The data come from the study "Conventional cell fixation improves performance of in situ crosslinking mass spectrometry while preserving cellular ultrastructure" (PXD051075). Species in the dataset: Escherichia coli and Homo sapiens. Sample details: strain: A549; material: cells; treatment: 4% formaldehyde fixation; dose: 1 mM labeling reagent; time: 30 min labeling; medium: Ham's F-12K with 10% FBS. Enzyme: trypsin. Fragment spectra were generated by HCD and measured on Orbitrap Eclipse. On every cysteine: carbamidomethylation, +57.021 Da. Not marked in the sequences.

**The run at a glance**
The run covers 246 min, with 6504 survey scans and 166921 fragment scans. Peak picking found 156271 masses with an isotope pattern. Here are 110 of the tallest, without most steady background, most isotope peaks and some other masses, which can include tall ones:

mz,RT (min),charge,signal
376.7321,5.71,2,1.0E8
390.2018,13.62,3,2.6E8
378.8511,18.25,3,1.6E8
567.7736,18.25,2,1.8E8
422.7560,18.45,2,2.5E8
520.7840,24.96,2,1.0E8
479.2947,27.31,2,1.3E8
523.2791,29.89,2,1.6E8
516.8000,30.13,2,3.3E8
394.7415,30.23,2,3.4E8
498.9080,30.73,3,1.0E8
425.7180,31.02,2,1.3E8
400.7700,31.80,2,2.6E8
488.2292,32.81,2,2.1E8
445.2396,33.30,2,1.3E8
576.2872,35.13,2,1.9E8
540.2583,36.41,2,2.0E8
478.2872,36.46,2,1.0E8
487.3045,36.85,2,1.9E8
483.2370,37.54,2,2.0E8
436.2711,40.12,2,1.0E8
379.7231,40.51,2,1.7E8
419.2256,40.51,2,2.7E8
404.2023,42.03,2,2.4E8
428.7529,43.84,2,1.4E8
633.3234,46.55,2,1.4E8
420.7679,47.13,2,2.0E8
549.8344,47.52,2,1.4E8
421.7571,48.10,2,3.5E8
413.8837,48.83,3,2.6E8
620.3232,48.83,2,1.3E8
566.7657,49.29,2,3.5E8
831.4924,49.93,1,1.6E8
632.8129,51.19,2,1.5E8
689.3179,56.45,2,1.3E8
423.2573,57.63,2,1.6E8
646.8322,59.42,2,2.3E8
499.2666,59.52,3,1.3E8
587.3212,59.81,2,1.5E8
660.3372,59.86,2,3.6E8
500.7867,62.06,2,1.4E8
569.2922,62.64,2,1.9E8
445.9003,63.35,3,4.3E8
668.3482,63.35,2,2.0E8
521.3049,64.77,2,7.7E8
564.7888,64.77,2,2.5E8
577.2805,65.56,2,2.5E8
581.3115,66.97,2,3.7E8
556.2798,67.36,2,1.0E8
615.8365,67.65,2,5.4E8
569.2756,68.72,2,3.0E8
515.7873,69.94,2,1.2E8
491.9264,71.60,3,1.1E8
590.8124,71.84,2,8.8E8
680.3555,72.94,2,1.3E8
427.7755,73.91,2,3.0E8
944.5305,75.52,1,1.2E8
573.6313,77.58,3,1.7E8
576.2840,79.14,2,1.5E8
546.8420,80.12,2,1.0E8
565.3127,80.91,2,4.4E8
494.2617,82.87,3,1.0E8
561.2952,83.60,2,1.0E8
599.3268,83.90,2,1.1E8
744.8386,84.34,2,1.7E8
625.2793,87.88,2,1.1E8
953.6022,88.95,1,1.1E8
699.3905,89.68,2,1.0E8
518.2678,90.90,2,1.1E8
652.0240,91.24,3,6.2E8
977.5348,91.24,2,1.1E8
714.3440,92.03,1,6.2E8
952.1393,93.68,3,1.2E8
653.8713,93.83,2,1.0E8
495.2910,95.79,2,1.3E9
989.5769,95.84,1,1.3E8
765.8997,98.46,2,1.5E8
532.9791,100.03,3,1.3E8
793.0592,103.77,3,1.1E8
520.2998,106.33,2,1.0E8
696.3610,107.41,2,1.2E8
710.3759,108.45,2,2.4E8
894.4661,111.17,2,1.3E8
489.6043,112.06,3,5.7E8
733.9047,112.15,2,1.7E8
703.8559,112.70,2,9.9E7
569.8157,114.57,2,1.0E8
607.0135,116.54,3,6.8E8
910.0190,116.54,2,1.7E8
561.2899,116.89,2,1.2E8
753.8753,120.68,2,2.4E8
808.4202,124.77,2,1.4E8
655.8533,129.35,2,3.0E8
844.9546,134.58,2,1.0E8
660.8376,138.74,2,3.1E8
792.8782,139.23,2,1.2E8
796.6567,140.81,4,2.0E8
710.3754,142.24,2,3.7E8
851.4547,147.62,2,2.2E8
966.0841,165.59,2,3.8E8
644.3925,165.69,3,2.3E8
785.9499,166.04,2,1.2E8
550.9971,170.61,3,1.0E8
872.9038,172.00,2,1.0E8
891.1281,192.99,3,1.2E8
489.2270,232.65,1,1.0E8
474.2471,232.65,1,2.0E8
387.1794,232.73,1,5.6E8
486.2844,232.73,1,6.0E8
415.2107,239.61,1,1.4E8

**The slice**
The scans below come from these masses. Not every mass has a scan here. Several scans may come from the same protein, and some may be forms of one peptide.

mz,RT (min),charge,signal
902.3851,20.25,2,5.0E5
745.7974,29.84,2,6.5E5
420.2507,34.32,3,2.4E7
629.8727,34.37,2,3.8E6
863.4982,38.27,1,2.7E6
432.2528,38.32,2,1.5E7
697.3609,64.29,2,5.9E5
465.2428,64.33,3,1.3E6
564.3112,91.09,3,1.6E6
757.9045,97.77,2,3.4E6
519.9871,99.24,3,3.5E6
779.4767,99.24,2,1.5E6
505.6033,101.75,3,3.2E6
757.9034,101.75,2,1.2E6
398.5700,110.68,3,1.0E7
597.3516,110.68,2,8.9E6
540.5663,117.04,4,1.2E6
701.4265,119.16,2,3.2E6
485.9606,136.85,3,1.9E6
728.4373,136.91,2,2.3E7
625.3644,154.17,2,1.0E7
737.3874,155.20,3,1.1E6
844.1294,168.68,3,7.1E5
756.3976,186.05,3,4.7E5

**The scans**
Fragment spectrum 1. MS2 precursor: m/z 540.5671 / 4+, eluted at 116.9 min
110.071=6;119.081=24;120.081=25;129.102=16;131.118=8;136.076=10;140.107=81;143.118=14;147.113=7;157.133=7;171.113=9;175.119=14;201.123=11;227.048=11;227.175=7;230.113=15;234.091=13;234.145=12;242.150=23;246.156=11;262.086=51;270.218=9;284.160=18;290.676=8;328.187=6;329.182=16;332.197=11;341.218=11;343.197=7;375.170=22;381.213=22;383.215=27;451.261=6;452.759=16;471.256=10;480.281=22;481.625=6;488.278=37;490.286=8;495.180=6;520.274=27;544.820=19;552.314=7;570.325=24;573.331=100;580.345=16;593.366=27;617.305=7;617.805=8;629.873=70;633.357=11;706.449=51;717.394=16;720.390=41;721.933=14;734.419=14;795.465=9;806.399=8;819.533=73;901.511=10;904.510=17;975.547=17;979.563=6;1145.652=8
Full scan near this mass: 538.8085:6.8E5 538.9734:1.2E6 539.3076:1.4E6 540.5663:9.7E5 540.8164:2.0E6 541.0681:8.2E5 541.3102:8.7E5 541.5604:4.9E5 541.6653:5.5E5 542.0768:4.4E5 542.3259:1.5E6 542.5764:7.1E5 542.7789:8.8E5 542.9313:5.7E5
Fragment ions: 110.071 -> imm H | 120.081 -> imm F | 143.118 -> internal-LG-CO | 171.113 -> internal-LG | 175.119 -> y1 | 201.123 -> internal-SI | 230.113 -> internal-QT | 242.150 -> b2 | 246.156 -> y2 | 329.182 -> internal-TQV | 332.197 -> internal-FK[Propionyl] | 343.197 -> b3 | 383.215 -> y3 | 451.261 -> b7++ | 452.759 -> y7++ | 471.256 -> b4 | 480.281 -> y16++++ | 481.625 -> y12+++ | 488.278 -> y8++ | 520.274 -> y4 | 544.820 -> y9++ | 552.314 -> b5-H2O | 570.325 -> b5 | 573.331 -> y10++ | 629.873 -> y11++ | 633.357 -> y5 | 717.394 -> b6 | 720.390 -> y6 | 721.933 -> y12++ | 795.465 -> y13++ | 901.511 -> b7 | 904.510 -> y7 | 975.547 -> y8 | 1145.652 -> y10
Putative peptide: LQTQVFK[Propionyl]LGLAK[Propionyl]SIHHAR
Certainty: 90%
Source protein: Small ribosomal subunit protein uS4 (RPS9, P46781)

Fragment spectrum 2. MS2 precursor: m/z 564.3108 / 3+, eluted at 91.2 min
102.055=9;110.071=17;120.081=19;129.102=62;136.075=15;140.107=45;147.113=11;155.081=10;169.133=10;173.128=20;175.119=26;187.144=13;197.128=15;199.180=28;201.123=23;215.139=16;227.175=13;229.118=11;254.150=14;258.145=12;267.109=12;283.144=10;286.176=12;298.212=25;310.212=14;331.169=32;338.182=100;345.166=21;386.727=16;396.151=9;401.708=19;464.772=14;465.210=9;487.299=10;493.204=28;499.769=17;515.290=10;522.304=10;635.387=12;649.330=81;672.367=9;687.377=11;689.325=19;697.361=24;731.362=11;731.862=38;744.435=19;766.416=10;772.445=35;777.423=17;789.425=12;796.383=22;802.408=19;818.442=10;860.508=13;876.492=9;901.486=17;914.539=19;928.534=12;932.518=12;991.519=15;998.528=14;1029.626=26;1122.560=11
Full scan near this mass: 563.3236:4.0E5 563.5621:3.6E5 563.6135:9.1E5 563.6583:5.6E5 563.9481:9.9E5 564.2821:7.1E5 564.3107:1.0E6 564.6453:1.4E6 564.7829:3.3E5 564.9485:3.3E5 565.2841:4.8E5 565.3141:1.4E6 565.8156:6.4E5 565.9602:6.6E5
Fragment ions: 136.075 -> imm Y | 175.119 -> y1 | 298.212 -> b2 | 338.182 -> y2 | 649.330 -> y5 | 697.361 -> y12++ | 777.423 -> y6 | 789.425 -> y13++ | 876.492 -> y7 | 991.519 -> y8 | 1122.560 -> y9
Putative peptide: IK[Propionyl]ATVMDVKPVDYR
Certainty: 90%
Source protein: Replication protein A 70 kDa DNA-binding subunit (RPA1, P27694)

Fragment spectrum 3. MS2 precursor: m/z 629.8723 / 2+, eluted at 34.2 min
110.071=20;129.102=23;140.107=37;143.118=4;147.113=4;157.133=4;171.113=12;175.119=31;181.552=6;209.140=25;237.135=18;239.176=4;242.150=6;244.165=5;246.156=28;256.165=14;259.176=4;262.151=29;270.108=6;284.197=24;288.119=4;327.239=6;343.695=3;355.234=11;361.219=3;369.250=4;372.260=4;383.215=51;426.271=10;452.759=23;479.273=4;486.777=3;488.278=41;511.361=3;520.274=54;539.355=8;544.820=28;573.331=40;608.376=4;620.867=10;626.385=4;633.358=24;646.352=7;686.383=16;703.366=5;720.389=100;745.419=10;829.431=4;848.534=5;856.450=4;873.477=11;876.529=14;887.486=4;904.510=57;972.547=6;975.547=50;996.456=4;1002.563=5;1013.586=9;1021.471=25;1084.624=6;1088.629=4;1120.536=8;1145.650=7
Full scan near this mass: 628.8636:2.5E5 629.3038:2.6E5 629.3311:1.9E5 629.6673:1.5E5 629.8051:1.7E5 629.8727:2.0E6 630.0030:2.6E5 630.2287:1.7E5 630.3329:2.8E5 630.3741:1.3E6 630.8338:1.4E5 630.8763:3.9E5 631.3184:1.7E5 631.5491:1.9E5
Relative to scan 1, this peptide measures about 900.51 Da lighter. The peaks in common include that scan's y6, y7, y7++, y8, y8++, y9++, y10 and y10++.
Fragment ions: 110.071 -> imm H | 143.118 -> a2 | 171.113 -> b2 | 175.119 -> y1 | 242.150 -> internal-GLA | 246.156 -> y2 | 256.165 -> internal-AK[Propionyl] | 284.197 -> b3 | 327.239 -> a4 | 355.234 -> b4 | 369.250 -> internal-LAK[Propionyl] | 383.215 -> y3 | 426.271 -> internal-GLAK[Propionyl] | 452.759 -> y7++ | 479.273 -> y8-H2O++ | 488.278 -> y8++ | 511.361 -> a5 | 520.274 -> y4 | 539.355 -> b5 | 544.820 -> y9++ | 573.331 -> y10++ | 608.376 -> b6-H2O | 620.867 -> parent-H2O++ | 626.385 -> b6 | 633.358 -> y5 | 703.366 -> y6-NH3 | 720.389 -> y6 | 848.534 -> a8 | 876.529 -> b8 | 887.486 -> y7-NH3 | 904.510 -> y7 | 975.547 -> y8 | 1013.586 -> b9 | 1084.624 -> b10 | 1088.629 -> y9 | 1145.650 -> y10
Putative peptide: LGLAK[Propionyl]SIHHAR
Certainty: 90%
Source protein: Small ribosomal subunit protein uS4 (RPS9, P46781)

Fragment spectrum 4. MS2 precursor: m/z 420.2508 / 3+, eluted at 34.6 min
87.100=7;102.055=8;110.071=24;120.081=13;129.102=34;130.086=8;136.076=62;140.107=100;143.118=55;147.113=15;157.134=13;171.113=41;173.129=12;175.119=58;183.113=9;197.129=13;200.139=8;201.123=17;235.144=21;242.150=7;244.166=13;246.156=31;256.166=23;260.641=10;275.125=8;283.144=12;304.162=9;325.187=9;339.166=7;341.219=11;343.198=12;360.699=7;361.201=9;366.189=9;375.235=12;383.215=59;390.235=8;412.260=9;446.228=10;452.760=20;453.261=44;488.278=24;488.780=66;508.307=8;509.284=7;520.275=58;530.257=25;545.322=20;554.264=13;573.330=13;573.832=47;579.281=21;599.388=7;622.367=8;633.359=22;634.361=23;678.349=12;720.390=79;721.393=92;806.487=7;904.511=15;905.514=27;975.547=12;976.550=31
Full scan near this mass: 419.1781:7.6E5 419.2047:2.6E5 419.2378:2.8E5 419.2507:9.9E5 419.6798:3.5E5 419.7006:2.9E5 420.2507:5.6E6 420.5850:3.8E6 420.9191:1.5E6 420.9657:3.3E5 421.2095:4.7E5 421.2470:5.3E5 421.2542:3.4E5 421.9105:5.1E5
The same neutral mass as scan 3, at another charge and at about the same time. Recurring here: that scan's y4, y5, y6, y7, y7++, y8, y8++ and y10++.
Fragment ions: 110.071 -> imm H | 143.118 -> a2 | 171.113 -> b2 | 175.119 -> y1 | 242.150 -> internal-GLA | 246.156 -> y2 | 260.641 -> y4++ | 325.187 -> internal-AK[Propionyl]S-H2O | 343.198 -> internal-AK[Propionyl]S | 360.699 -> y6++ | 366.189 -> y3-NH3 | 383.215 -> y3 | 452.760 -> y7++ | 488.278 -> y8++ | 520.275 -> y4 | 573.330 -> y10++ | 633.359 -> y5 | 720.390 -> y6 | 904.511 -> y7 | 975.547 -> y8
Putative peptide: LGLAK[Propionyl]SIHHAR
Certainty: 90%
Source protein: Small ribosomal subunit protein uS4 (RPS9, P46781)

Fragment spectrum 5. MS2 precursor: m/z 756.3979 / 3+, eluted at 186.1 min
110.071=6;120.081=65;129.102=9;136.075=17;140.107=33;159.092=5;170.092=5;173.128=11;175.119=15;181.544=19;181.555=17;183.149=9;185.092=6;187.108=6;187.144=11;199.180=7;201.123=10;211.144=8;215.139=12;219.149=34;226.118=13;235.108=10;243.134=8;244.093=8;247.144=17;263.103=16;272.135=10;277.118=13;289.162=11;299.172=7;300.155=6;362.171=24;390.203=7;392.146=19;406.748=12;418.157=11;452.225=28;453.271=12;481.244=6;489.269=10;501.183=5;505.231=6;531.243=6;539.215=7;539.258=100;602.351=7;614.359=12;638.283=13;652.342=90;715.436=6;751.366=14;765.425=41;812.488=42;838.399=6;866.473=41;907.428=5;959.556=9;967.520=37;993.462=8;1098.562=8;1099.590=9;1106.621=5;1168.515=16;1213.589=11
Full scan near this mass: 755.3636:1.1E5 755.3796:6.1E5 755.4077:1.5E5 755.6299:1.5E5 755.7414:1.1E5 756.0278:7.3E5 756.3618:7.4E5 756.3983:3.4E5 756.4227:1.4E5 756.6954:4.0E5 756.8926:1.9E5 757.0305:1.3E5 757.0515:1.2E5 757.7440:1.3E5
Fragment ions: 120.081 -> imm F | 129.102 -> y1-H2O | 226.118 -> b3-H2O | 406.748 -> y7++ | 489.269 -> y4 | 602.351 -> y5 | 715.436 -> y6 | 812.488 -> y7 | 959.556 -> y8 | 1106.621 -> y9
Putative peptide: ATAFNEQVDK[Propionyl]FFPLIEVNK as its M+1 isotope
Certainty: 40%
Source protein: Replication protein A 70 kDa DNA-binding subunit (RPA1, P27694), if the peptide is right

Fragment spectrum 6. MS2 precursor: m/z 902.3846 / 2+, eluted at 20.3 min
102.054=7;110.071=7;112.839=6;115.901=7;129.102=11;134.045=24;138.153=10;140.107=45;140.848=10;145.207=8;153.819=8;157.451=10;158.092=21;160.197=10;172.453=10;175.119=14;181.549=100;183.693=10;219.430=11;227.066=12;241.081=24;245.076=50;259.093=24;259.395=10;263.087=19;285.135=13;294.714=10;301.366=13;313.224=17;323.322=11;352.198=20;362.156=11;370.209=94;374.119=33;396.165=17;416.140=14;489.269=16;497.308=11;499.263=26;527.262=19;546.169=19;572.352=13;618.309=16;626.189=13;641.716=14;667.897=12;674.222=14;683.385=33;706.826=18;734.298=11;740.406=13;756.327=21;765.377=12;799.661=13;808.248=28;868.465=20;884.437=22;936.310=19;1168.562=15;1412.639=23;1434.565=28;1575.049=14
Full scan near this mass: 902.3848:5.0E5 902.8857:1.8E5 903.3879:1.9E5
Fragment ions: 102.054 -> imm E | 134.045 -> y1 | 158.092 -> a2 | 245.076 -> y2-H2O | 263.087 -> y2 | 352.198 -> b3-H2O | 370.209 -> b3 | 374.119 -> y3-H2O | 683.385 -> b6 | 706.826 -> b15++ | 740.406 -> b7 | 808.248 -> y7 | 868.465 -> b9 | 936.310 -> y9 | 1168.562 -> b13 | 1412.639 -> b15 | 1434.565 -> y15
Putative peptide: NAK[Propionyl]KGQGGAGAGDDEEED
Certainty: 90%
Source protein: Small ribosomal subunit protein uS4 (RPS9, P46781)

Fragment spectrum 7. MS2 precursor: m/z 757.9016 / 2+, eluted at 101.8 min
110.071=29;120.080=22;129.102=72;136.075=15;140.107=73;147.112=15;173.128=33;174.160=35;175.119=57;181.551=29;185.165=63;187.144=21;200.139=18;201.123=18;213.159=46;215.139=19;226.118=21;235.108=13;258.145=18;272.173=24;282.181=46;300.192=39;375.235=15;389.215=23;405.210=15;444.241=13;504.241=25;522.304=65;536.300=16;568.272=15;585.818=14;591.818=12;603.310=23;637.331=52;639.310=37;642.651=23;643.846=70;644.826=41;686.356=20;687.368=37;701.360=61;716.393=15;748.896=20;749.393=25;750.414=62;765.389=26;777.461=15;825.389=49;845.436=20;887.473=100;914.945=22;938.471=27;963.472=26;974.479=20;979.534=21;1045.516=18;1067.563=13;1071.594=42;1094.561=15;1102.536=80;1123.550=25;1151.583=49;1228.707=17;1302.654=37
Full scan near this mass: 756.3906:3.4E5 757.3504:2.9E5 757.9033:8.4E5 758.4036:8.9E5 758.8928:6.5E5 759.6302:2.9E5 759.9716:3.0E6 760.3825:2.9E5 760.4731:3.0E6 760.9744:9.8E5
Fragment ions: 110.071 -> imm H | 120.080 -> imm F | 175.119 -> y1 | 201.123 -> a2 | 375.235 -> y3 | 444.241 -> y7++ | 522.304 -> y4 | 536.300 -> y8++ | 591.818 -> y9-NH3++ | 637.331 -> y5 | 643.846 -> y10++ | 701.360 -> y11++ | 748.896 -> parent-H2O++ | 749.393 -> parent-NH3++ | 750.414 -> y6 | 765.389 -> b6 | 887.473 -> y7 | 1071.594 -> y8 | 1123.550 -> b9-NH3
Putative peptide: LDSQK[Propionyl]HIDFSLR
Certainty: 90%
Source protein: Small ribosomal subunit protein uS4 (RPS9, P46781)
Likely also present: LVSIGAEEIVDGNAK [z=2] - 147.112 -> y1 | 213.159 -> b2 | 300.192 -> b3 | 389.215 -> y4 | 504.241 -> y5 | 603.310 -> y6 | 716.393 -> y7 | 845.436 -> y8 | 974.479 -> y9 | 1045.516 -> y10 | 1102.536 -> y11 | 1302.654 -> y13

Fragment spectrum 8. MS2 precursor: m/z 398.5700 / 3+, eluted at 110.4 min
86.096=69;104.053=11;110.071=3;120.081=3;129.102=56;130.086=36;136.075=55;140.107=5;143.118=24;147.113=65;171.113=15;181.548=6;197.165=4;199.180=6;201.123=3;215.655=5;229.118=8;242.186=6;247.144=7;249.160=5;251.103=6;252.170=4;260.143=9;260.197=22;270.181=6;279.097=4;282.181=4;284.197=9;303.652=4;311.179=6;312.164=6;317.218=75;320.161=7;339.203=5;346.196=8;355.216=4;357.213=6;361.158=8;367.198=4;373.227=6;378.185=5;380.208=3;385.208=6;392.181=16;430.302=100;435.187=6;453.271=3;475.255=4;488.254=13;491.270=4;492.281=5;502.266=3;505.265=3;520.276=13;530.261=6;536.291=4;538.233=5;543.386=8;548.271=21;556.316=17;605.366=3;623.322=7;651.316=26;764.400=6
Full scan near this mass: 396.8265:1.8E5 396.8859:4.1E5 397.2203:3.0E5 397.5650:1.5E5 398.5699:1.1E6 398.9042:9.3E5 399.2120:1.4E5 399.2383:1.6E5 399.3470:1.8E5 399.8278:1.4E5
Fragment ions: 86.096 -> imm L/I | 104.053 -> imm M | 129.102 -> y1-H2O | 130.086 -> y1-NH3 | 136.075 -> imm Y | 143.118 -> internal-LG-CO | 147.113 -> y1 | 171.113 -> internal-LG | 201.123 -> internal-LD-CO | 215.655 -> y4++ | 229.118 -> internal-LD | 242.186 -> y2-H2O | 251.103 -> internal-DY-CO | 260.143 -> b2 | 260.197 -> y2 | 279.097 -> internal-DY | 284.197 -> internal-ILG | 317.218 -> y3 | 355.216 -> b3-H2O | 357.213 -> internal-KLD | 373.227 -> b3 | 392.181 -> internal-LDY | 430.302 -> y4 | 488.254 -> b4 | 505.265 -> internal-LDYI | 520.276 -> internal-KLDY | 543.386 -> y5 | 623.322 -> a5 | 651.316 -> b5 | 764.400 -> b6
Putative peptide: MKLDYILGLK
Certainty: 99%
Source protein: Small ribosomal subunit protein uS4 (RPS9, P46781)

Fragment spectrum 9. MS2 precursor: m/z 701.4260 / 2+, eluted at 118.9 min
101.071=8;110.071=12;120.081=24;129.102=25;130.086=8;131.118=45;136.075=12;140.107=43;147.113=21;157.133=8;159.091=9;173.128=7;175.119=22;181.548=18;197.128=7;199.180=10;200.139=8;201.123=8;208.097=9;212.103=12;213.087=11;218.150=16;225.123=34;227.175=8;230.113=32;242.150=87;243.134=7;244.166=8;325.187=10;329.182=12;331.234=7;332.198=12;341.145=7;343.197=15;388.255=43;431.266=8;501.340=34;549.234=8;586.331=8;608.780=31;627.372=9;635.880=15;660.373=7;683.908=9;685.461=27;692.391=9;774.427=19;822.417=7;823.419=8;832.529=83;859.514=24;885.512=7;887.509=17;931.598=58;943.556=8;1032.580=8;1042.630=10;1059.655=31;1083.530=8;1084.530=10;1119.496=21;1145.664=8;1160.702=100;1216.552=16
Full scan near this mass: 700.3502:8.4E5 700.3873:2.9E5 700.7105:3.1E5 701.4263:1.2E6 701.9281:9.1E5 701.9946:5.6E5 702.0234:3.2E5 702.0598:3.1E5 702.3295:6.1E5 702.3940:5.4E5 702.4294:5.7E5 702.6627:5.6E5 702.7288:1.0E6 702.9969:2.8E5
Relative to scan 1, this peptide measures about 757.40 Da lighter. The peaks in common include scan 1's b2 and b3. Moved by the same mass: that scan's y7 to 147.113 (y1 here), y8 to 218.150 (y2 here), y10 to 388.255 (y4 here).
Fragment ions: 101.071 -> imm Q | 120.081 -> imm F | 129.102 -> y1-H2O | 130.086 -> y1-NH3 | 147.113 -> y1 | 200.139 -> y2-H2O | 201.123 -> y2-NH3 | 212.103 -> internal-QT-H2O | 218.150 -> y2 | 225.123 -> b2-NH3 | 230.113 -> internal-QT | 242.150 -> b2 | 325.187 -> b3-H2O | 329.182 -> internal-TQV | 331.234 -> y3 | 332.198 -> internal-FK[Propionyl] | 343.197 -> b3 | 388.255 -> y4 | 431.266 -> internal-VFK[Propionyl] | 501.340 -> y5 | 635.880 -> y11-H2O++ | 685.461 -> y6 | 832.529 -> y7 | 931.598 -> y8 | 1042.630 -> y9-NH3 | 1059.655 -> y9 | 1160.702 -> y10
Putative peptide: LQTQVFK[Propionyl]LGLAK
Certainty: 90%
Source protein: Small ribosomal subunit protein uS4 (RPS9, P46781)

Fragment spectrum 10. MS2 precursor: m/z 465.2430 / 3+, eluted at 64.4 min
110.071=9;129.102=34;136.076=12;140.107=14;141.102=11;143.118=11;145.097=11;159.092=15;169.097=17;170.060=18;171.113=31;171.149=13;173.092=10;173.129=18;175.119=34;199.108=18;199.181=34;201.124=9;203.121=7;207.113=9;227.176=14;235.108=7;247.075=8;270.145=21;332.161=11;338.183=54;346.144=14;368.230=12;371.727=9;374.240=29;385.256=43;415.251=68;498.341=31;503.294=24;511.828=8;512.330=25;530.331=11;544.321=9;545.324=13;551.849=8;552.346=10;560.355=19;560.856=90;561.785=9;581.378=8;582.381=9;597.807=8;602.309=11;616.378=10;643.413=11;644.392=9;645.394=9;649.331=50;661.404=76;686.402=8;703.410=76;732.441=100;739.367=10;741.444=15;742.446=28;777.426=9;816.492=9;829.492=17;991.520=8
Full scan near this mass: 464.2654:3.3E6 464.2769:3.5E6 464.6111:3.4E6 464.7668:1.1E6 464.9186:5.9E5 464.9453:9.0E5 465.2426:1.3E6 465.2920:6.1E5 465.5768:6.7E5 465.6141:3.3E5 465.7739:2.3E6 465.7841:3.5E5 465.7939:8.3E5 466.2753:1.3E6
Compared with scan 2, the neutral mass is about 297.20 Da lighter. Recurring here: that scan's y1, y2, y5, y6 and y8.
Fragment ions: 136.076 -> imm Y | 145.097 -> a2 | 173.092 -> b2 | 175.119 -> y1 | 338.183 -> y2 | 561.785 -> y9++ | 602.309 -> y10-H2O++ | 649.331 -> y5 | 777.426 -> y6 | 991.520 -> y8
Putative peptide: ATVMDVKPVDYR
Certainty: 99%
Source protein: Replication protein A 70 kDa DNA-binding subunit (RPA1, P27694)
Likely also present: TPAYIPIR [z=2] - 199.108 -> b2 | 270.145 -> b3 | 385.256 -> y3 | 498.341 -> y4 | 661.404 -> y5 | 732.441 -> y6 | 829.492 -> y7

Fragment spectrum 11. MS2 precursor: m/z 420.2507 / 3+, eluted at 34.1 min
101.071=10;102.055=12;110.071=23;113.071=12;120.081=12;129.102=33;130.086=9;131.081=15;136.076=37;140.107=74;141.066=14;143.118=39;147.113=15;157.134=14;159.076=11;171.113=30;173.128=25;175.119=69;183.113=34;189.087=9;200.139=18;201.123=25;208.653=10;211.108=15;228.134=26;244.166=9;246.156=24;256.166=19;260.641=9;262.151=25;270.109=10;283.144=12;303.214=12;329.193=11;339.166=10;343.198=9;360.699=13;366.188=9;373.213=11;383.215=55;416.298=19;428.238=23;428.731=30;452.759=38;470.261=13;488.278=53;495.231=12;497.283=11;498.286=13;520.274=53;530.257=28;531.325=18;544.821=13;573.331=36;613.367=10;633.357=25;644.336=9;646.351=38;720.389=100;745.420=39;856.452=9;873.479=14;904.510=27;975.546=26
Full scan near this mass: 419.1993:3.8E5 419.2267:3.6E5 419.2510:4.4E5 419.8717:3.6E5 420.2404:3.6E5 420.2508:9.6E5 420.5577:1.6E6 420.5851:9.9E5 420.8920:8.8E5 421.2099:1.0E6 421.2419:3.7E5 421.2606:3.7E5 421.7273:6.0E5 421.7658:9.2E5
The same neutral mass as scan 3, in a different charge state and at about the same time. The peaks in common include that scan's y5, y6, y7, y7++, y8, y8++, y9++ and y10++.
Fragment ions: 110.071 -> imm H | 143.118 -> a2 | 171.113 -> b2 | 173.128 -> internal-SI-CO | 175.119 -> y1 | 183.113 -> internal-SI-H2O | 201.123 -> internal-SI | 246.156 -> y2 | 256.166 -> internal-AK[Propionyl] | 260.641 -> y4++ | 343.198 -> internal-AK[Propionyl]S | 360.699 -> y6++ | 366.188 -> y3-NH3 | 383.215 -> y3 | 452.759 -> y7++ | 488.278 -> y8++ | 520.274 -> y4 | 544.821 -> y9++ | 573.331 -> y10++ | 633.357 -> y5 | 720.389 -> y6 | 904.510 -> y7 | 975.546 -> y8
Putative peptide: LGLAK[Propionyl]SIHHAR
Certainty: 90%
Source protein: Small ribosomal subunit protein uS4 (RPS9, P46781)

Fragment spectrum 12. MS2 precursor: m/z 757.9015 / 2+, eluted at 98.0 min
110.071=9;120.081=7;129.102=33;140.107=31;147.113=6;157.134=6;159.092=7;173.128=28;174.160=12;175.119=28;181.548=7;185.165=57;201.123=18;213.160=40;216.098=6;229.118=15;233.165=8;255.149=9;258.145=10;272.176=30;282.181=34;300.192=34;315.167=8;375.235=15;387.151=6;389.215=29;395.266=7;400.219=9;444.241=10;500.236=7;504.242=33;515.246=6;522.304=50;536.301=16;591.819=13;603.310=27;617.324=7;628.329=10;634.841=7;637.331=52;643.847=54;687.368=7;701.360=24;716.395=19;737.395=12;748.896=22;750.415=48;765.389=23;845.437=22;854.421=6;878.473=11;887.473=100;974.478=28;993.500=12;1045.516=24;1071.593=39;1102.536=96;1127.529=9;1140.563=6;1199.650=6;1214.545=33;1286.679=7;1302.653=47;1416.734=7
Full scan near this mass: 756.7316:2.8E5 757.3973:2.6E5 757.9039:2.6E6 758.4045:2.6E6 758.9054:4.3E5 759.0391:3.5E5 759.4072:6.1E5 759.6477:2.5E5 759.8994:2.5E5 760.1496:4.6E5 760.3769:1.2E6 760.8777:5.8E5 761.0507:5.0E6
The same precursor as scan 7, but 4 min earlier. Shared peaks include scan 7's y5, y6, y7, y7++, y8, y8++, y10++ and y11++.
Fragment ions: 110.071 -> imm H | 120.081 -> imm F | 175.119 -> y1 | 201.123 -> a2 | 216.098 -> internal-SQ | 229.118 -> b2 | 375.235 -> y3 | 400.219 -> internal-SQK[Propionyl] | 444.241 -> y7++ | 515.246 -> internal-DSQK[Propionyl] | 522.304 -> y4 | 536.301 -> y8++ | 591.819 -> y9-NH3++ | 628.329 -> b5 | 634.841 -> y10-H2O++ | 637.331 -> y5 | 643.847 -> y10++ | 701.360 -> y11++ | 737.395 -> a6 | 748.896 -> parent-H2O++ | 750.415 -> y6 | 765.389 -> b6 | 878.473 -> b7 | 887.473 -> y7 | 993.500 -> b8 | 1071.593 -> y8 | 1140.563 -> b9 | 1199.650 -> y9 | 1286.679 -> y10
Putative peptide: LDSQK[Propionyl]HIDFSLR
Certainty: 90%
Source protein: Small ribosomal subunit protein uS4 (RPS9, P46781)

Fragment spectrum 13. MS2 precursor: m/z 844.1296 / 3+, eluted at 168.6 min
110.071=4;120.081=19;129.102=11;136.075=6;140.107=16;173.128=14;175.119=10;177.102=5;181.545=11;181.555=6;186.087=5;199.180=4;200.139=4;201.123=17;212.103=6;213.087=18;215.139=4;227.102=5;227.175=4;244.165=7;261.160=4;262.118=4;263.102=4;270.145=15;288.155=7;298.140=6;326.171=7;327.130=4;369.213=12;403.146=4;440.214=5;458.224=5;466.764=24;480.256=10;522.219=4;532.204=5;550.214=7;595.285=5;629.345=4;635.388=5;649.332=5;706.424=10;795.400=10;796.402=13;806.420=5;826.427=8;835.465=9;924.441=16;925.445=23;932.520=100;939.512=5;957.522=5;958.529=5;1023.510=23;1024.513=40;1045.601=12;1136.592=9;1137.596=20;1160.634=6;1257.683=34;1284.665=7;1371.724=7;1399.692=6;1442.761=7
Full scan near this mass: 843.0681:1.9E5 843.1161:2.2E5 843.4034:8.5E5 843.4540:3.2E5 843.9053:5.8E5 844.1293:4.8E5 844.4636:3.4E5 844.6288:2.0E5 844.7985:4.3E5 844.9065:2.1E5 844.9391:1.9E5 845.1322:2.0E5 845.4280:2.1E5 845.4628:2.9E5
Fragment ions: 136.075 -> imm Y | 173.128 -> a2 | 175.119 -> y1 | 186.087 -> internal-AN | 199.180 -> internal-II-CO | 201.123 -> b2 | 212.103 -> internal-NP | 213.087 -> internal-PD | 215.139 -> internal-TI | 227.102 -> internal-PE | 227.175 -> internal-II | 270.145 -> b3-H2O | 288.155 -> b3 | 298.140 -> internal-PEA | 326.171 -> internal-PDI | 327.130 -> internal-NPD | 369.213 -> b4-H2O | 440.214 -> internal-NPDI | 466.764 -> y7++ | 629.345 -> y10++ | 635.388 -> y4 | 706.424 -> y5 | 835.465 -> y6 | 932.520 -> y7 | 957.522 -> b10-H2O | 958.529 -> b10-H2O isotope | 1045.601 -> y8 | 1160.634 -> y9 | 1257.683 -> y10 | 1371.724 -> y11 | 1442.761 -> y12
Putative peptide: SLSVLSSSTIIANPDIPEAYK[Propionyl]LR
Certainty: 85%
Source protein: Replication protein A 70 kDa DNA-binding subunit (RPA1, P27694)

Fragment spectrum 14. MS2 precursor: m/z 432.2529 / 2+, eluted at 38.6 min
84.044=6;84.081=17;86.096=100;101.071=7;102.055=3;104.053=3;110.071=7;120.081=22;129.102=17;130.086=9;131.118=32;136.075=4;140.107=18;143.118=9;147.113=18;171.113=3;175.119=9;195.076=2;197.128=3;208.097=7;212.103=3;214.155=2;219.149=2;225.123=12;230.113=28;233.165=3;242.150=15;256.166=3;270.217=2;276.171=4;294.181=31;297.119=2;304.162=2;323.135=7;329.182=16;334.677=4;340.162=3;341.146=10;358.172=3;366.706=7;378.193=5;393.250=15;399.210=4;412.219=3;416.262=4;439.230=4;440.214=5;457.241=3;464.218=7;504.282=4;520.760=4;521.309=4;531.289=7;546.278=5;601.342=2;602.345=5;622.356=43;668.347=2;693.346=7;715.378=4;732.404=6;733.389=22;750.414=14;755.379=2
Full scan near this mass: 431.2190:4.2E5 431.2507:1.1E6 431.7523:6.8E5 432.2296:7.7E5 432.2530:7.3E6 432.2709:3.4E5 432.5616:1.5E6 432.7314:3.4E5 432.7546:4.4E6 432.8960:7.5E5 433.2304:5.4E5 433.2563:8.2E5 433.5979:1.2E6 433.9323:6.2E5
Compared with scan 9, this peptide measures about 538.35 Da lighter. Recurring here: scan 9's b2 and y1. Shifted by that mass: that scan's y7 to 294.181 (y2 here), y8 to 393.250 (y3 here), y9 to 521.309 (y4 here), y10 to 622.356 (y5 here).
Fragment ions: 84.044 -> imm Q-NH3 | 84.081 -> imm K-NH3 | 86.096 -> imm L/I | 101.071 -> imm Q | 120.081 -> imm F | 129.102 -> y1-H2O | 130.086 -> y1-NH3 | 147.113 -> y1 | 212.103 -> internal-QT-H2O | 214.155 -> a2 | 225.123 -> b2-NH3 | 230.113 -> internal-QT | 242.150 -> b2 | 276.171 -> y2-H2O | 294.181 -> y2 | 329.182 -> internal-TQV | 340.162 -> internal-QTQ-H2O | 358.172 -> internal-QTQ | 366.706 -> y6-H2O++ | 393.250 -> y3 | 457.241 -> internal-QTQV | 504.282 -> y4-NH3 | 521.309 -> y4 | 622.356 -> y5 | 732.404 -> y6-H2O | 733.389 -> y6-NH3 | 750.414 -> y6
Putative peptide: LQTQVFK
Certainty: 99%
Source protein: Small ribosomal subunit protein uS4 (RPS9, P46781)

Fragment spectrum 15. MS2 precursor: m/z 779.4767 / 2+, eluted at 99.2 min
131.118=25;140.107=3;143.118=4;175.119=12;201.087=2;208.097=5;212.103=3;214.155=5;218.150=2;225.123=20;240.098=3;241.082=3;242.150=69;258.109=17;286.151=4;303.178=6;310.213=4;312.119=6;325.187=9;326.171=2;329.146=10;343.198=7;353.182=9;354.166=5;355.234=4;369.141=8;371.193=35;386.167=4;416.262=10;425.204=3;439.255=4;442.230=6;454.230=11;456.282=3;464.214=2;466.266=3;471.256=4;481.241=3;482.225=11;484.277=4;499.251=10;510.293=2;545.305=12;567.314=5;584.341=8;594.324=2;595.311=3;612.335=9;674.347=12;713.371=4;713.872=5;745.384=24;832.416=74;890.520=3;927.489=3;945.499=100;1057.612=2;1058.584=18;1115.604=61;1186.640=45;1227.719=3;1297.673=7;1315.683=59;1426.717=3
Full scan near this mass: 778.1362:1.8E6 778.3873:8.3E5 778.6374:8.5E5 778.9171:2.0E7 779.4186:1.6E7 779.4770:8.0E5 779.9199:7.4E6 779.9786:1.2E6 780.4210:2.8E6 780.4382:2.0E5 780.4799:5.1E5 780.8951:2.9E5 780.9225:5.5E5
Fragment ions: -
Putative peptide: no reliable match

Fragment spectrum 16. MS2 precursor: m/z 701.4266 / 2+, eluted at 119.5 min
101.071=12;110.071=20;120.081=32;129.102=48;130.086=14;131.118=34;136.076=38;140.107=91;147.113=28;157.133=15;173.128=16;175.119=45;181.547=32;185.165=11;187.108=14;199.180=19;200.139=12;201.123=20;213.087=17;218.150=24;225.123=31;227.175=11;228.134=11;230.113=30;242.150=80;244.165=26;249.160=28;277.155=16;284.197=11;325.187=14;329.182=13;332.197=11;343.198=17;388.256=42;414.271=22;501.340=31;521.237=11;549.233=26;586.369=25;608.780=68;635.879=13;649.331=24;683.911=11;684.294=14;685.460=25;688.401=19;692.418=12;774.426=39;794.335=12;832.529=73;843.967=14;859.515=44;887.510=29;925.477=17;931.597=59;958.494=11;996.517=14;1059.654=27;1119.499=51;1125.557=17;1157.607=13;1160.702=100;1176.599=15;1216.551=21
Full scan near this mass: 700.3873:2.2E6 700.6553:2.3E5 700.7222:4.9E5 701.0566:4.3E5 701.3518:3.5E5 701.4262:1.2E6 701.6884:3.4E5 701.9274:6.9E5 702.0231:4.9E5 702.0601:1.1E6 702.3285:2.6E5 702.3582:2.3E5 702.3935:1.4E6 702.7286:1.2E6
Same precursor as scan 9. Shared peaks include scan 9's y2, y4, y5, y6, y7, y8, y9 and y10.
Fragment ions: 101.071 -> imm Q | 120.081 -> imm F | 129.102 -> y1-H2O | 130.086 -> y1-NH3 | 147.113 -> y1 | 200.139 -> y2-H2O | 201.123 -> y2-NH3 | 218.150 -> y2 | 225.123 -> b2-NH3 | 242.150 -> b2 | 284.197 -> internal-LGL | 325.187 -> b3-H2O | 329.182 -> internal-TQV | 343.198 -> b3 | 388.256 -> y4 | 501.340 -> y5 | 635.879 -> y11-H2O++ | 685.460 -> y6 | 692.418 -> parent-H2O++ | 832.529 -> y7 | 931.597 -> y8 | 1059.654 -> y9 | 1160.702 -> y10
Putative peptide: LQTQVFK[Propionyl]LGLAK
Certainty: 90%
Source protein: Small ribosomal subunit protein uS4 (RPS9, P46781)

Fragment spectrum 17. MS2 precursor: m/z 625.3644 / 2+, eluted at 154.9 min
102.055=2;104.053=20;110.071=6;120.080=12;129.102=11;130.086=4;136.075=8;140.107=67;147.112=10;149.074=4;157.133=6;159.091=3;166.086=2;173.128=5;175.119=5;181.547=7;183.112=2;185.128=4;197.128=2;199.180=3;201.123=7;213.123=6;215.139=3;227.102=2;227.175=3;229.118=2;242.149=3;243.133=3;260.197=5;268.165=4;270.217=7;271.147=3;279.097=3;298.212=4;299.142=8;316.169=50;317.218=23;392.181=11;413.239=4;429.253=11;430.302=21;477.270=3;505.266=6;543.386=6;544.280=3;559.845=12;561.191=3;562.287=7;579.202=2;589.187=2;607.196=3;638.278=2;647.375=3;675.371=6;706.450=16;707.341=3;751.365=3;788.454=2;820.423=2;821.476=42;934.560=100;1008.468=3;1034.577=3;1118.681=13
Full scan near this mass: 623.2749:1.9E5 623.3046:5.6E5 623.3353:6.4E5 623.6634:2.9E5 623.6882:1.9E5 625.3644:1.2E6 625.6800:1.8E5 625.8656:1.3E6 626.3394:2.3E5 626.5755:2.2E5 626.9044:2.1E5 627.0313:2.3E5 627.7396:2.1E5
Relative to scan 8, the neutral mass is about 56.03 Da heavier. Shared peaks include scan 8's y1, y2, y3, y4 and y5. Moved by the same mass: that scan's b2 to 316.169, b3 to 429.253, b4 to 544.280, b5 to 707.341, b6 to 820.423.
Fragment ions: 104.053 -> imm M | 129.102 -> y1-H2O | 130.086 -> y1-NH3 | 136.075 -> imm Y | 147.112 -> y1 | 199.180 -> internal-IL-CO | 201.123 -> internal-LD-CO | 227.175 -> internal-IL | 229.118 -> internal-LD | 260.197 -> y2 | 270.217 -> internal-K[Propionyl]L-CO | 279.097 -> internal-DY | 298.212 -> internal-K[Propionyl]L | 299.142 -> b2-NH3 | 316.169 -> b2 | 317.218 -> y3 | 392.181 -> internal-LDY | 413.239 -> internal-K[Propionyl]LD | 429.253 -> b3 | 430.302 -> y4 | 505.266 -> internal-LDYI | 543.386 -> y5 | 544.280 -> b4 | 559.845 -> y9++ | 706.450 -> y6 | 707.341 -> b5 | 820.423 -> b6 | 821.476 -> y7 | 934.560 -> y8 | 1118.681 -> y9
Putative peptide: MK[Propionyl]LDYILGLK
Certainty: 90%
Source protein: Small ribosomal subunit protein uS4 (RPS9, P46781)

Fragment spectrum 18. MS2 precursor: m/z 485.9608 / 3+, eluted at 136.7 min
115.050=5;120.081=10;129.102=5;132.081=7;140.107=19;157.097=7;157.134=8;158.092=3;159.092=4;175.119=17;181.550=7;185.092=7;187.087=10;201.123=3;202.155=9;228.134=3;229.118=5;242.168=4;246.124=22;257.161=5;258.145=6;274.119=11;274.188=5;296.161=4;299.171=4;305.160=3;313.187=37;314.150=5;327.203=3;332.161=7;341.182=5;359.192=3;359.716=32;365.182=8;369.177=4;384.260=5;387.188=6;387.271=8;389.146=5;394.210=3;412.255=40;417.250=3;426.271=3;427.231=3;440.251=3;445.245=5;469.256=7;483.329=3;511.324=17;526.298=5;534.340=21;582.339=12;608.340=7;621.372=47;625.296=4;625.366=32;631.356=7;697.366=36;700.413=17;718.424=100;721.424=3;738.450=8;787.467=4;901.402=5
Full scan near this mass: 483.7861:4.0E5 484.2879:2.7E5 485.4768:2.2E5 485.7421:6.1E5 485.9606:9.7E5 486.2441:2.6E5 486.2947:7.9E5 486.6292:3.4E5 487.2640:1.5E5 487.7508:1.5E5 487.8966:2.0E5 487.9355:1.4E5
Fragment ions: 120.081 -> imm F | 157.097 -> b2++ | 157.134 -> a1 | 158.092 -> y1-NH3 | 175.119 -> y1 | 185.092 -> internal-PS | 228.134 -> internal-QV | 257.161 -> y2-NH3 | 274.188 -> y2 | 296.161 -> b2-NH3 | 313.187 -> b2 | 314.150 -> internal-PSF-H2O | 327.203 -> internal-QVV | 332.161 -> internal-PSF | 359.716 -> y6++ | 384.260 -> a3 | 387.271 -> y3 | 412.255 -> b3 | 426.271 -> internal-VVNI | 445.245 -> internal-IPSF | 483.329 -> a4 | 511.324 -> b4 | 526.298 -> b9-H2O++ | 534.340 -> y4 | 608.340 -> b5-NH3 | 621.372 -> y5 | 625.366 -> b5 | 700.413 -> y6-H2O | 718.424 -> y6 | 721.424 -> b6-NH3 | 738.450 -> b6
Putative peptide: K[Propionyl]QVVNIPSFIVR
Certainty: 85%
Source protein: Small ribosomal subunit protein uS4 (RPS9, P46781)

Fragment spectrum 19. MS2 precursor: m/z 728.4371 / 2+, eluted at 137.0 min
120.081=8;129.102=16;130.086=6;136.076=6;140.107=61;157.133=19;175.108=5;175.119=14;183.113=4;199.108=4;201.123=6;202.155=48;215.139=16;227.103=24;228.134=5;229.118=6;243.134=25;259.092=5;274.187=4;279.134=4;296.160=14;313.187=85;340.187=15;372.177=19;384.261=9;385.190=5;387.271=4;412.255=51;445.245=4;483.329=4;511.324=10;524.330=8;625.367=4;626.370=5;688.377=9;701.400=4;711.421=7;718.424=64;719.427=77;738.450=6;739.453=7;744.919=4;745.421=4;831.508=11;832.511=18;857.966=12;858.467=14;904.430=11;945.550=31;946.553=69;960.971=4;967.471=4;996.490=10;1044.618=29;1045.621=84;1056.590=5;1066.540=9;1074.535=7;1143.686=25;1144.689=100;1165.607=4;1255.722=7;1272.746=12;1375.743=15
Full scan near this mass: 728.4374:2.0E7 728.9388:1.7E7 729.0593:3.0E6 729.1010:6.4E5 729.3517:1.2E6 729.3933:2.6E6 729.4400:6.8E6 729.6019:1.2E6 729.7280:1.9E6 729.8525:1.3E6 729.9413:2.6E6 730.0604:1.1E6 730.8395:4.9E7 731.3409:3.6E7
Same neutral mass as scan 18, at another charge and at about the same time. Shared peaks include scan 18's b3, b4, b5, b6, y1, y2, y3 and y6.
Fragment ions: 120.081 -> imm F | 157.133 -> a1 | 175.119 -> y1 | 274.187 -> y2 | 296.160 -> b2-NH3 | 313.187 -> b2 | 384.261 -> a3 | 387.271 -> y3 | 412.255 -> b3 | 445.245 -> internal-IPSF | 483.329 -> a4 | 511.324 -> b4 | 625.367 -> b5 | 701.400 -> y6-NH3 | 718.424 -> y6 | 719.427 -> parent-H2O++ | 738.450 -> b6 | 831.508 -> y7 | 945.550 -> y8 | 1044.618 -> y9 | 1143.686 -> y10
Putative peptide: K[Propionyl]QVVNIPSFIVR
Certainty: 90%
Source protein: Small ribosomal subunit protein uS4 (RPS9, P46781)

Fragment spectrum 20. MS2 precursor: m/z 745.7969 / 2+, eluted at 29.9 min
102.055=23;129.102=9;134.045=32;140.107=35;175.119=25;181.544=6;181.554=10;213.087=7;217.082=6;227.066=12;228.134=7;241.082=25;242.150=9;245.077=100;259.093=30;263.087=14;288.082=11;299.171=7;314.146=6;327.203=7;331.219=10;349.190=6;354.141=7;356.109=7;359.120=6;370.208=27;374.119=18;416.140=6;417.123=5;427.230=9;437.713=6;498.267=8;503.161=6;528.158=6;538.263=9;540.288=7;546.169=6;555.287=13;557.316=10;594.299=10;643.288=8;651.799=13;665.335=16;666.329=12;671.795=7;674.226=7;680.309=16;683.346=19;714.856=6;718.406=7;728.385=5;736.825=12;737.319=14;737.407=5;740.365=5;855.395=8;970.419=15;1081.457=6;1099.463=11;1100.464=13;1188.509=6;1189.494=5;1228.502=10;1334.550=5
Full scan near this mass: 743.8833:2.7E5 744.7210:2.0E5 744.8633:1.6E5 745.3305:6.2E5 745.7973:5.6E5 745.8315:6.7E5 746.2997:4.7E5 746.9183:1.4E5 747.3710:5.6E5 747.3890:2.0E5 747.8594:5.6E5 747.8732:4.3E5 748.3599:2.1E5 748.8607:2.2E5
Against scan 6, this peptide measures about 313.18 Da lighter. Shared peaks include that scan's y1 and y2. Moved by the same mass: that scan's b6 to 370.208 (b3 here), b7 to 427.230 (b4 here), b9 to 555.287 (b6 here), b13 to 855.395 (b10 here), b15 to 1099.463 (b12 here).
Fragment ions: 102.055 -> imm E | 134.045 -> y1 | 241.082 -> internal-EE-H2O | 242.150 -> b2 | 245.077 -> y2-H2O | 259.093 -> internal-EE | 263.087 -> y2 | 288.082 -> internal-GDD | 314.146 -> internal-QGGA | 359.120 -> internal-AGDD | 370.208 -> b3 | 374.119 -> y3-H2O | 417.123 -> internal-GDDE | 427.230 -> b4 | 503.161 -> y4-H2O | 538.263 -> b6-NH3 | 555.287 -> b6 | 594.299 -> b7-H2O | 665.335 -> b8-H2O | 683.346 -> b8 | 740.365 -> b9 | 855.395 -> b10 | 970.419 -> b11 | 1081.457 -> b12-H2O | 1099.463 -> b12 | 1100.464 -> b12 isotope | 1228.502 -> b13
Putative peptide: [Propionyl]-KGQGGAGAGDDEEED
Certainty: 60%
Close rivals: K[Propionyl]GQGGAGAGDDEEED 25%
Source protein: Small ribosomal subunit protein uS4 (RPS9, P46781)

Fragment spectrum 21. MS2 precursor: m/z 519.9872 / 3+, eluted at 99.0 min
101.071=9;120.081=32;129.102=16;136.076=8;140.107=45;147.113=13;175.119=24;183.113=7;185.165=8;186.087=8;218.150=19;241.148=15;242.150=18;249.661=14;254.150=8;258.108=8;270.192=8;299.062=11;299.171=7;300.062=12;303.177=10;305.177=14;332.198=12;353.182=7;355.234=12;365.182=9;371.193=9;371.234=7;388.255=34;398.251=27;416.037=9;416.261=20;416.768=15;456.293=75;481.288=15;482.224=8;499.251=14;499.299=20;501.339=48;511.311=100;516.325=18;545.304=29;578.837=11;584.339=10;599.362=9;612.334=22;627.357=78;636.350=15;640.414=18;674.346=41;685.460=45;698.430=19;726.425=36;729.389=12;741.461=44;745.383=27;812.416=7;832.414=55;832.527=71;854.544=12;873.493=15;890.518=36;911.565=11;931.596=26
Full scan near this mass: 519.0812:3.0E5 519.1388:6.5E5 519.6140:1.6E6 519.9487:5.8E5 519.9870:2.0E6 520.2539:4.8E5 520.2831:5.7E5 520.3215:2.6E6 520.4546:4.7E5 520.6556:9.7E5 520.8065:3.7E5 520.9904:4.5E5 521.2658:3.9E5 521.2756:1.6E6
Against scan 16, this peptide measures about 156.10 Da heavier. The peaks in common include that scan's y1, y2, y4, y5, y6, y7 and y8. Moved by the same mass: scan 16's b2 to 398.251 (b3 here), b3 to 499.299 (b4 here).
Fragment ions: 101.071 -> imm Q | 120.081 -> imm F | 129.102 -> y1-H2O | 147.113 -> y1 | 218.150 -> y2 | 241.148 -> b4-H2O++ | 242.150 -> internal-GLA | 270.192 -> b2 | 305.177 -> b5-H2O++ | 355.234 -> internal-K[Propionyl]LG | 388.255 -> y4 | 398.251 -> b3 | 416.768 -> y7++ | 481.288 -> b4-H2O | 499.299 -> b4 | 501.339 -> y5 | 599.362 -> a5 | 627.357 -> b5 | 685.460 -> y6 | 698.430 -> a6 | 726.425 -> b6 | 832.527 -> y7 | 873.493 -> b7 | 931.596 -> y8
Putative peptide: RLQTQVFK[Propionyl]LGLAK
Certainty: 90%
Source protein: Small ribosomal subunit protein uS4 (RPS9, P46781)

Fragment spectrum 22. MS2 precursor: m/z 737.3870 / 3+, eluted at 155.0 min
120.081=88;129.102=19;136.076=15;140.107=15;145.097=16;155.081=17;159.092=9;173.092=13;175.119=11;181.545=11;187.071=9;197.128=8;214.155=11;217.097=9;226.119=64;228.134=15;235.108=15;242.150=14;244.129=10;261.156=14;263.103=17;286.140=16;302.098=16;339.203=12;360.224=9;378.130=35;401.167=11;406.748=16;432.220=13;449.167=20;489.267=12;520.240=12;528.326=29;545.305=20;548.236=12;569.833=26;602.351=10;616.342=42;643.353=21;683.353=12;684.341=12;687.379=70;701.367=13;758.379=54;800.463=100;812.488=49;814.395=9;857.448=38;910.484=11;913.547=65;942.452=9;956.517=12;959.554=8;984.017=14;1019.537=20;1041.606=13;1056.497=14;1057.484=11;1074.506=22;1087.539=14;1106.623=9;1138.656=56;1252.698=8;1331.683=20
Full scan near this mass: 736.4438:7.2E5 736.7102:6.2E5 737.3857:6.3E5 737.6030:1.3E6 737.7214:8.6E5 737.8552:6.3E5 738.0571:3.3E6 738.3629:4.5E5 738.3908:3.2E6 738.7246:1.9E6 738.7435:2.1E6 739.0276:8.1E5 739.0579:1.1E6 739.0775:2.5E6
Fragment ions: 120.081 -> imm F | 129.102 -> y1-H2O | 145.097 -> a2 | 155.081 -> b2-H2O | 173.092 -> b2 | 226.119 -> b3-H2O | 244.129 -> b3 | 261.156 -> y2 | 360.224 -> y3 | 406.748 -> y7++ | 489.267 -> y4 | 545.305 -> y9-NH3++ | 602.351 -> y5 | 812.488 -> y7 | 910.484 -> y15++ | 959.554 -> y8 | 984.017 -> y16++ | 1019.537 -> y17++ | 1106.623 -> y9
Putative peptide: ATAFNEQVDKFFPLIEVNK
Certainty: 99%
Source protein: Replication protein A 70 kDa DNA-binding subunit (RPA1, P27694)
Likely also present: QLTVQMMQNPQILAALQER [z=3] - 175.119 -> y1 | 242.150 -> b2 | 432.220 -> y3 | 616.342 -> y5 | 687.379 -> y6 | 701.367 -> b6 | 800.463 -> y7 | 913.547 -> y8 | 1041.606 -> y9 | 1074.506 -> b9 | 1138.656 -> y10 | 1252.698 -> y11

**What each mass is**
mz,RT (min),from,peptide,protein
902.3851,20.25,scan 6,NAK[Propionyl]KGQGGAGAGDDEEED,RPS9
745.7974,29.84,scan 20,[Propionyl]-KGQGGAGAGDDEEED (site uncertain),RPS9
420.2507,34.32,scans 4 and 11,LGLAK[Propionyl]SIHHAR,RPS9
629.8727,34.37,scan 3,LGLAK[Propionyl]SIHHAR,RPS9
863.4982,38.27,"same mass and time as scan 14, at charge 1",LQTQVFK,RPS9
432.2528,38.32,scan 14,LQTQVFK,RPS9
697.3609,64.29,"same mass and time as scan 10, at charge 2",ATVMDVKPVDYR,RPA1
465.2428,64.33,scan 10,ATVMDVKPVDYR,RPA1
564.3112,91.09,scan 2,IK[Propionyl]ATVMDVKPVDYR,RPA1
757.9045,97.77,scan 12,LDSQK[Propionyl]HIDFSLR,RPS9
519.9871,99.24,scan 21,RLQTQVFK[Propionyl]LGLAK,RPS9
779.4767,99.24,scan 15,unassigned,-
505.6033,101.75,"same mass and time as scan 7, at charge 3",LDSQK[Propionyl]HIDFSLR,RPS9
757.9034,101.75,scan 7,LDSQK[Propionyl]HIDFSLR,RPS9
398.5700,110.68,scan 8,MKLDYILGLK,RPS9
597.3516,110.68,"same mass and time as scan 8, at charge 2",MKLDYILGLK,RPS9
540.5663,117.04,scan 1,LQTQVFK[Propionyl]LGLAK[Propionyl]SIHHAR,RPS9
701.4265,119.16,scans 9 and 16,LQTQVFK[Propionyl]LGLAK,RPS9
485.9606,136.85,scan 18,K[Propionyl]QVVNIPSFIVR,RPS9
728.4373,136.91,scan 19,K[Propionyl]QVVNIPSFIVR,RPS9
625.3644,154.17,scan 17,MK[Propionyl]LDYILGLK,RPS9
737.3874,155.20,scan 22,ATAFNEQVDKFFPLIEVNK,RPA1
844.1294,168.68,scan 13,SLSVLSSSTIIANPDIPEAYK[Propionyl]LR,RPA1
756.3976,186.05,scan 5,ATAFNEQVDK[Propionyl]FFPLIEVNK as its M+1 isotope (only a guess),"RPA1, if the peptide is right"

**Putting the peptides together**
- Scans 1, 3, 4, 6, 7, 8, 9, 11, 12, 14, 16, 17, 18, 19, 20 and 21: 10 peptides of Small ribosomal subunit protein uS4 (RPS9, P46781). These scans cover residues 92-101, 109-127, 139-162 and 177-194 of its 194 residues.
- Scans 2, 10, 13 and 22: 4 peptides of Replication protein A 70 kDa DNA-binding subunit (RPA1, P27694). These scans cover residues 235-253, 390-412 and 587-600 of its 616 residues. Scan 5 may belong here too.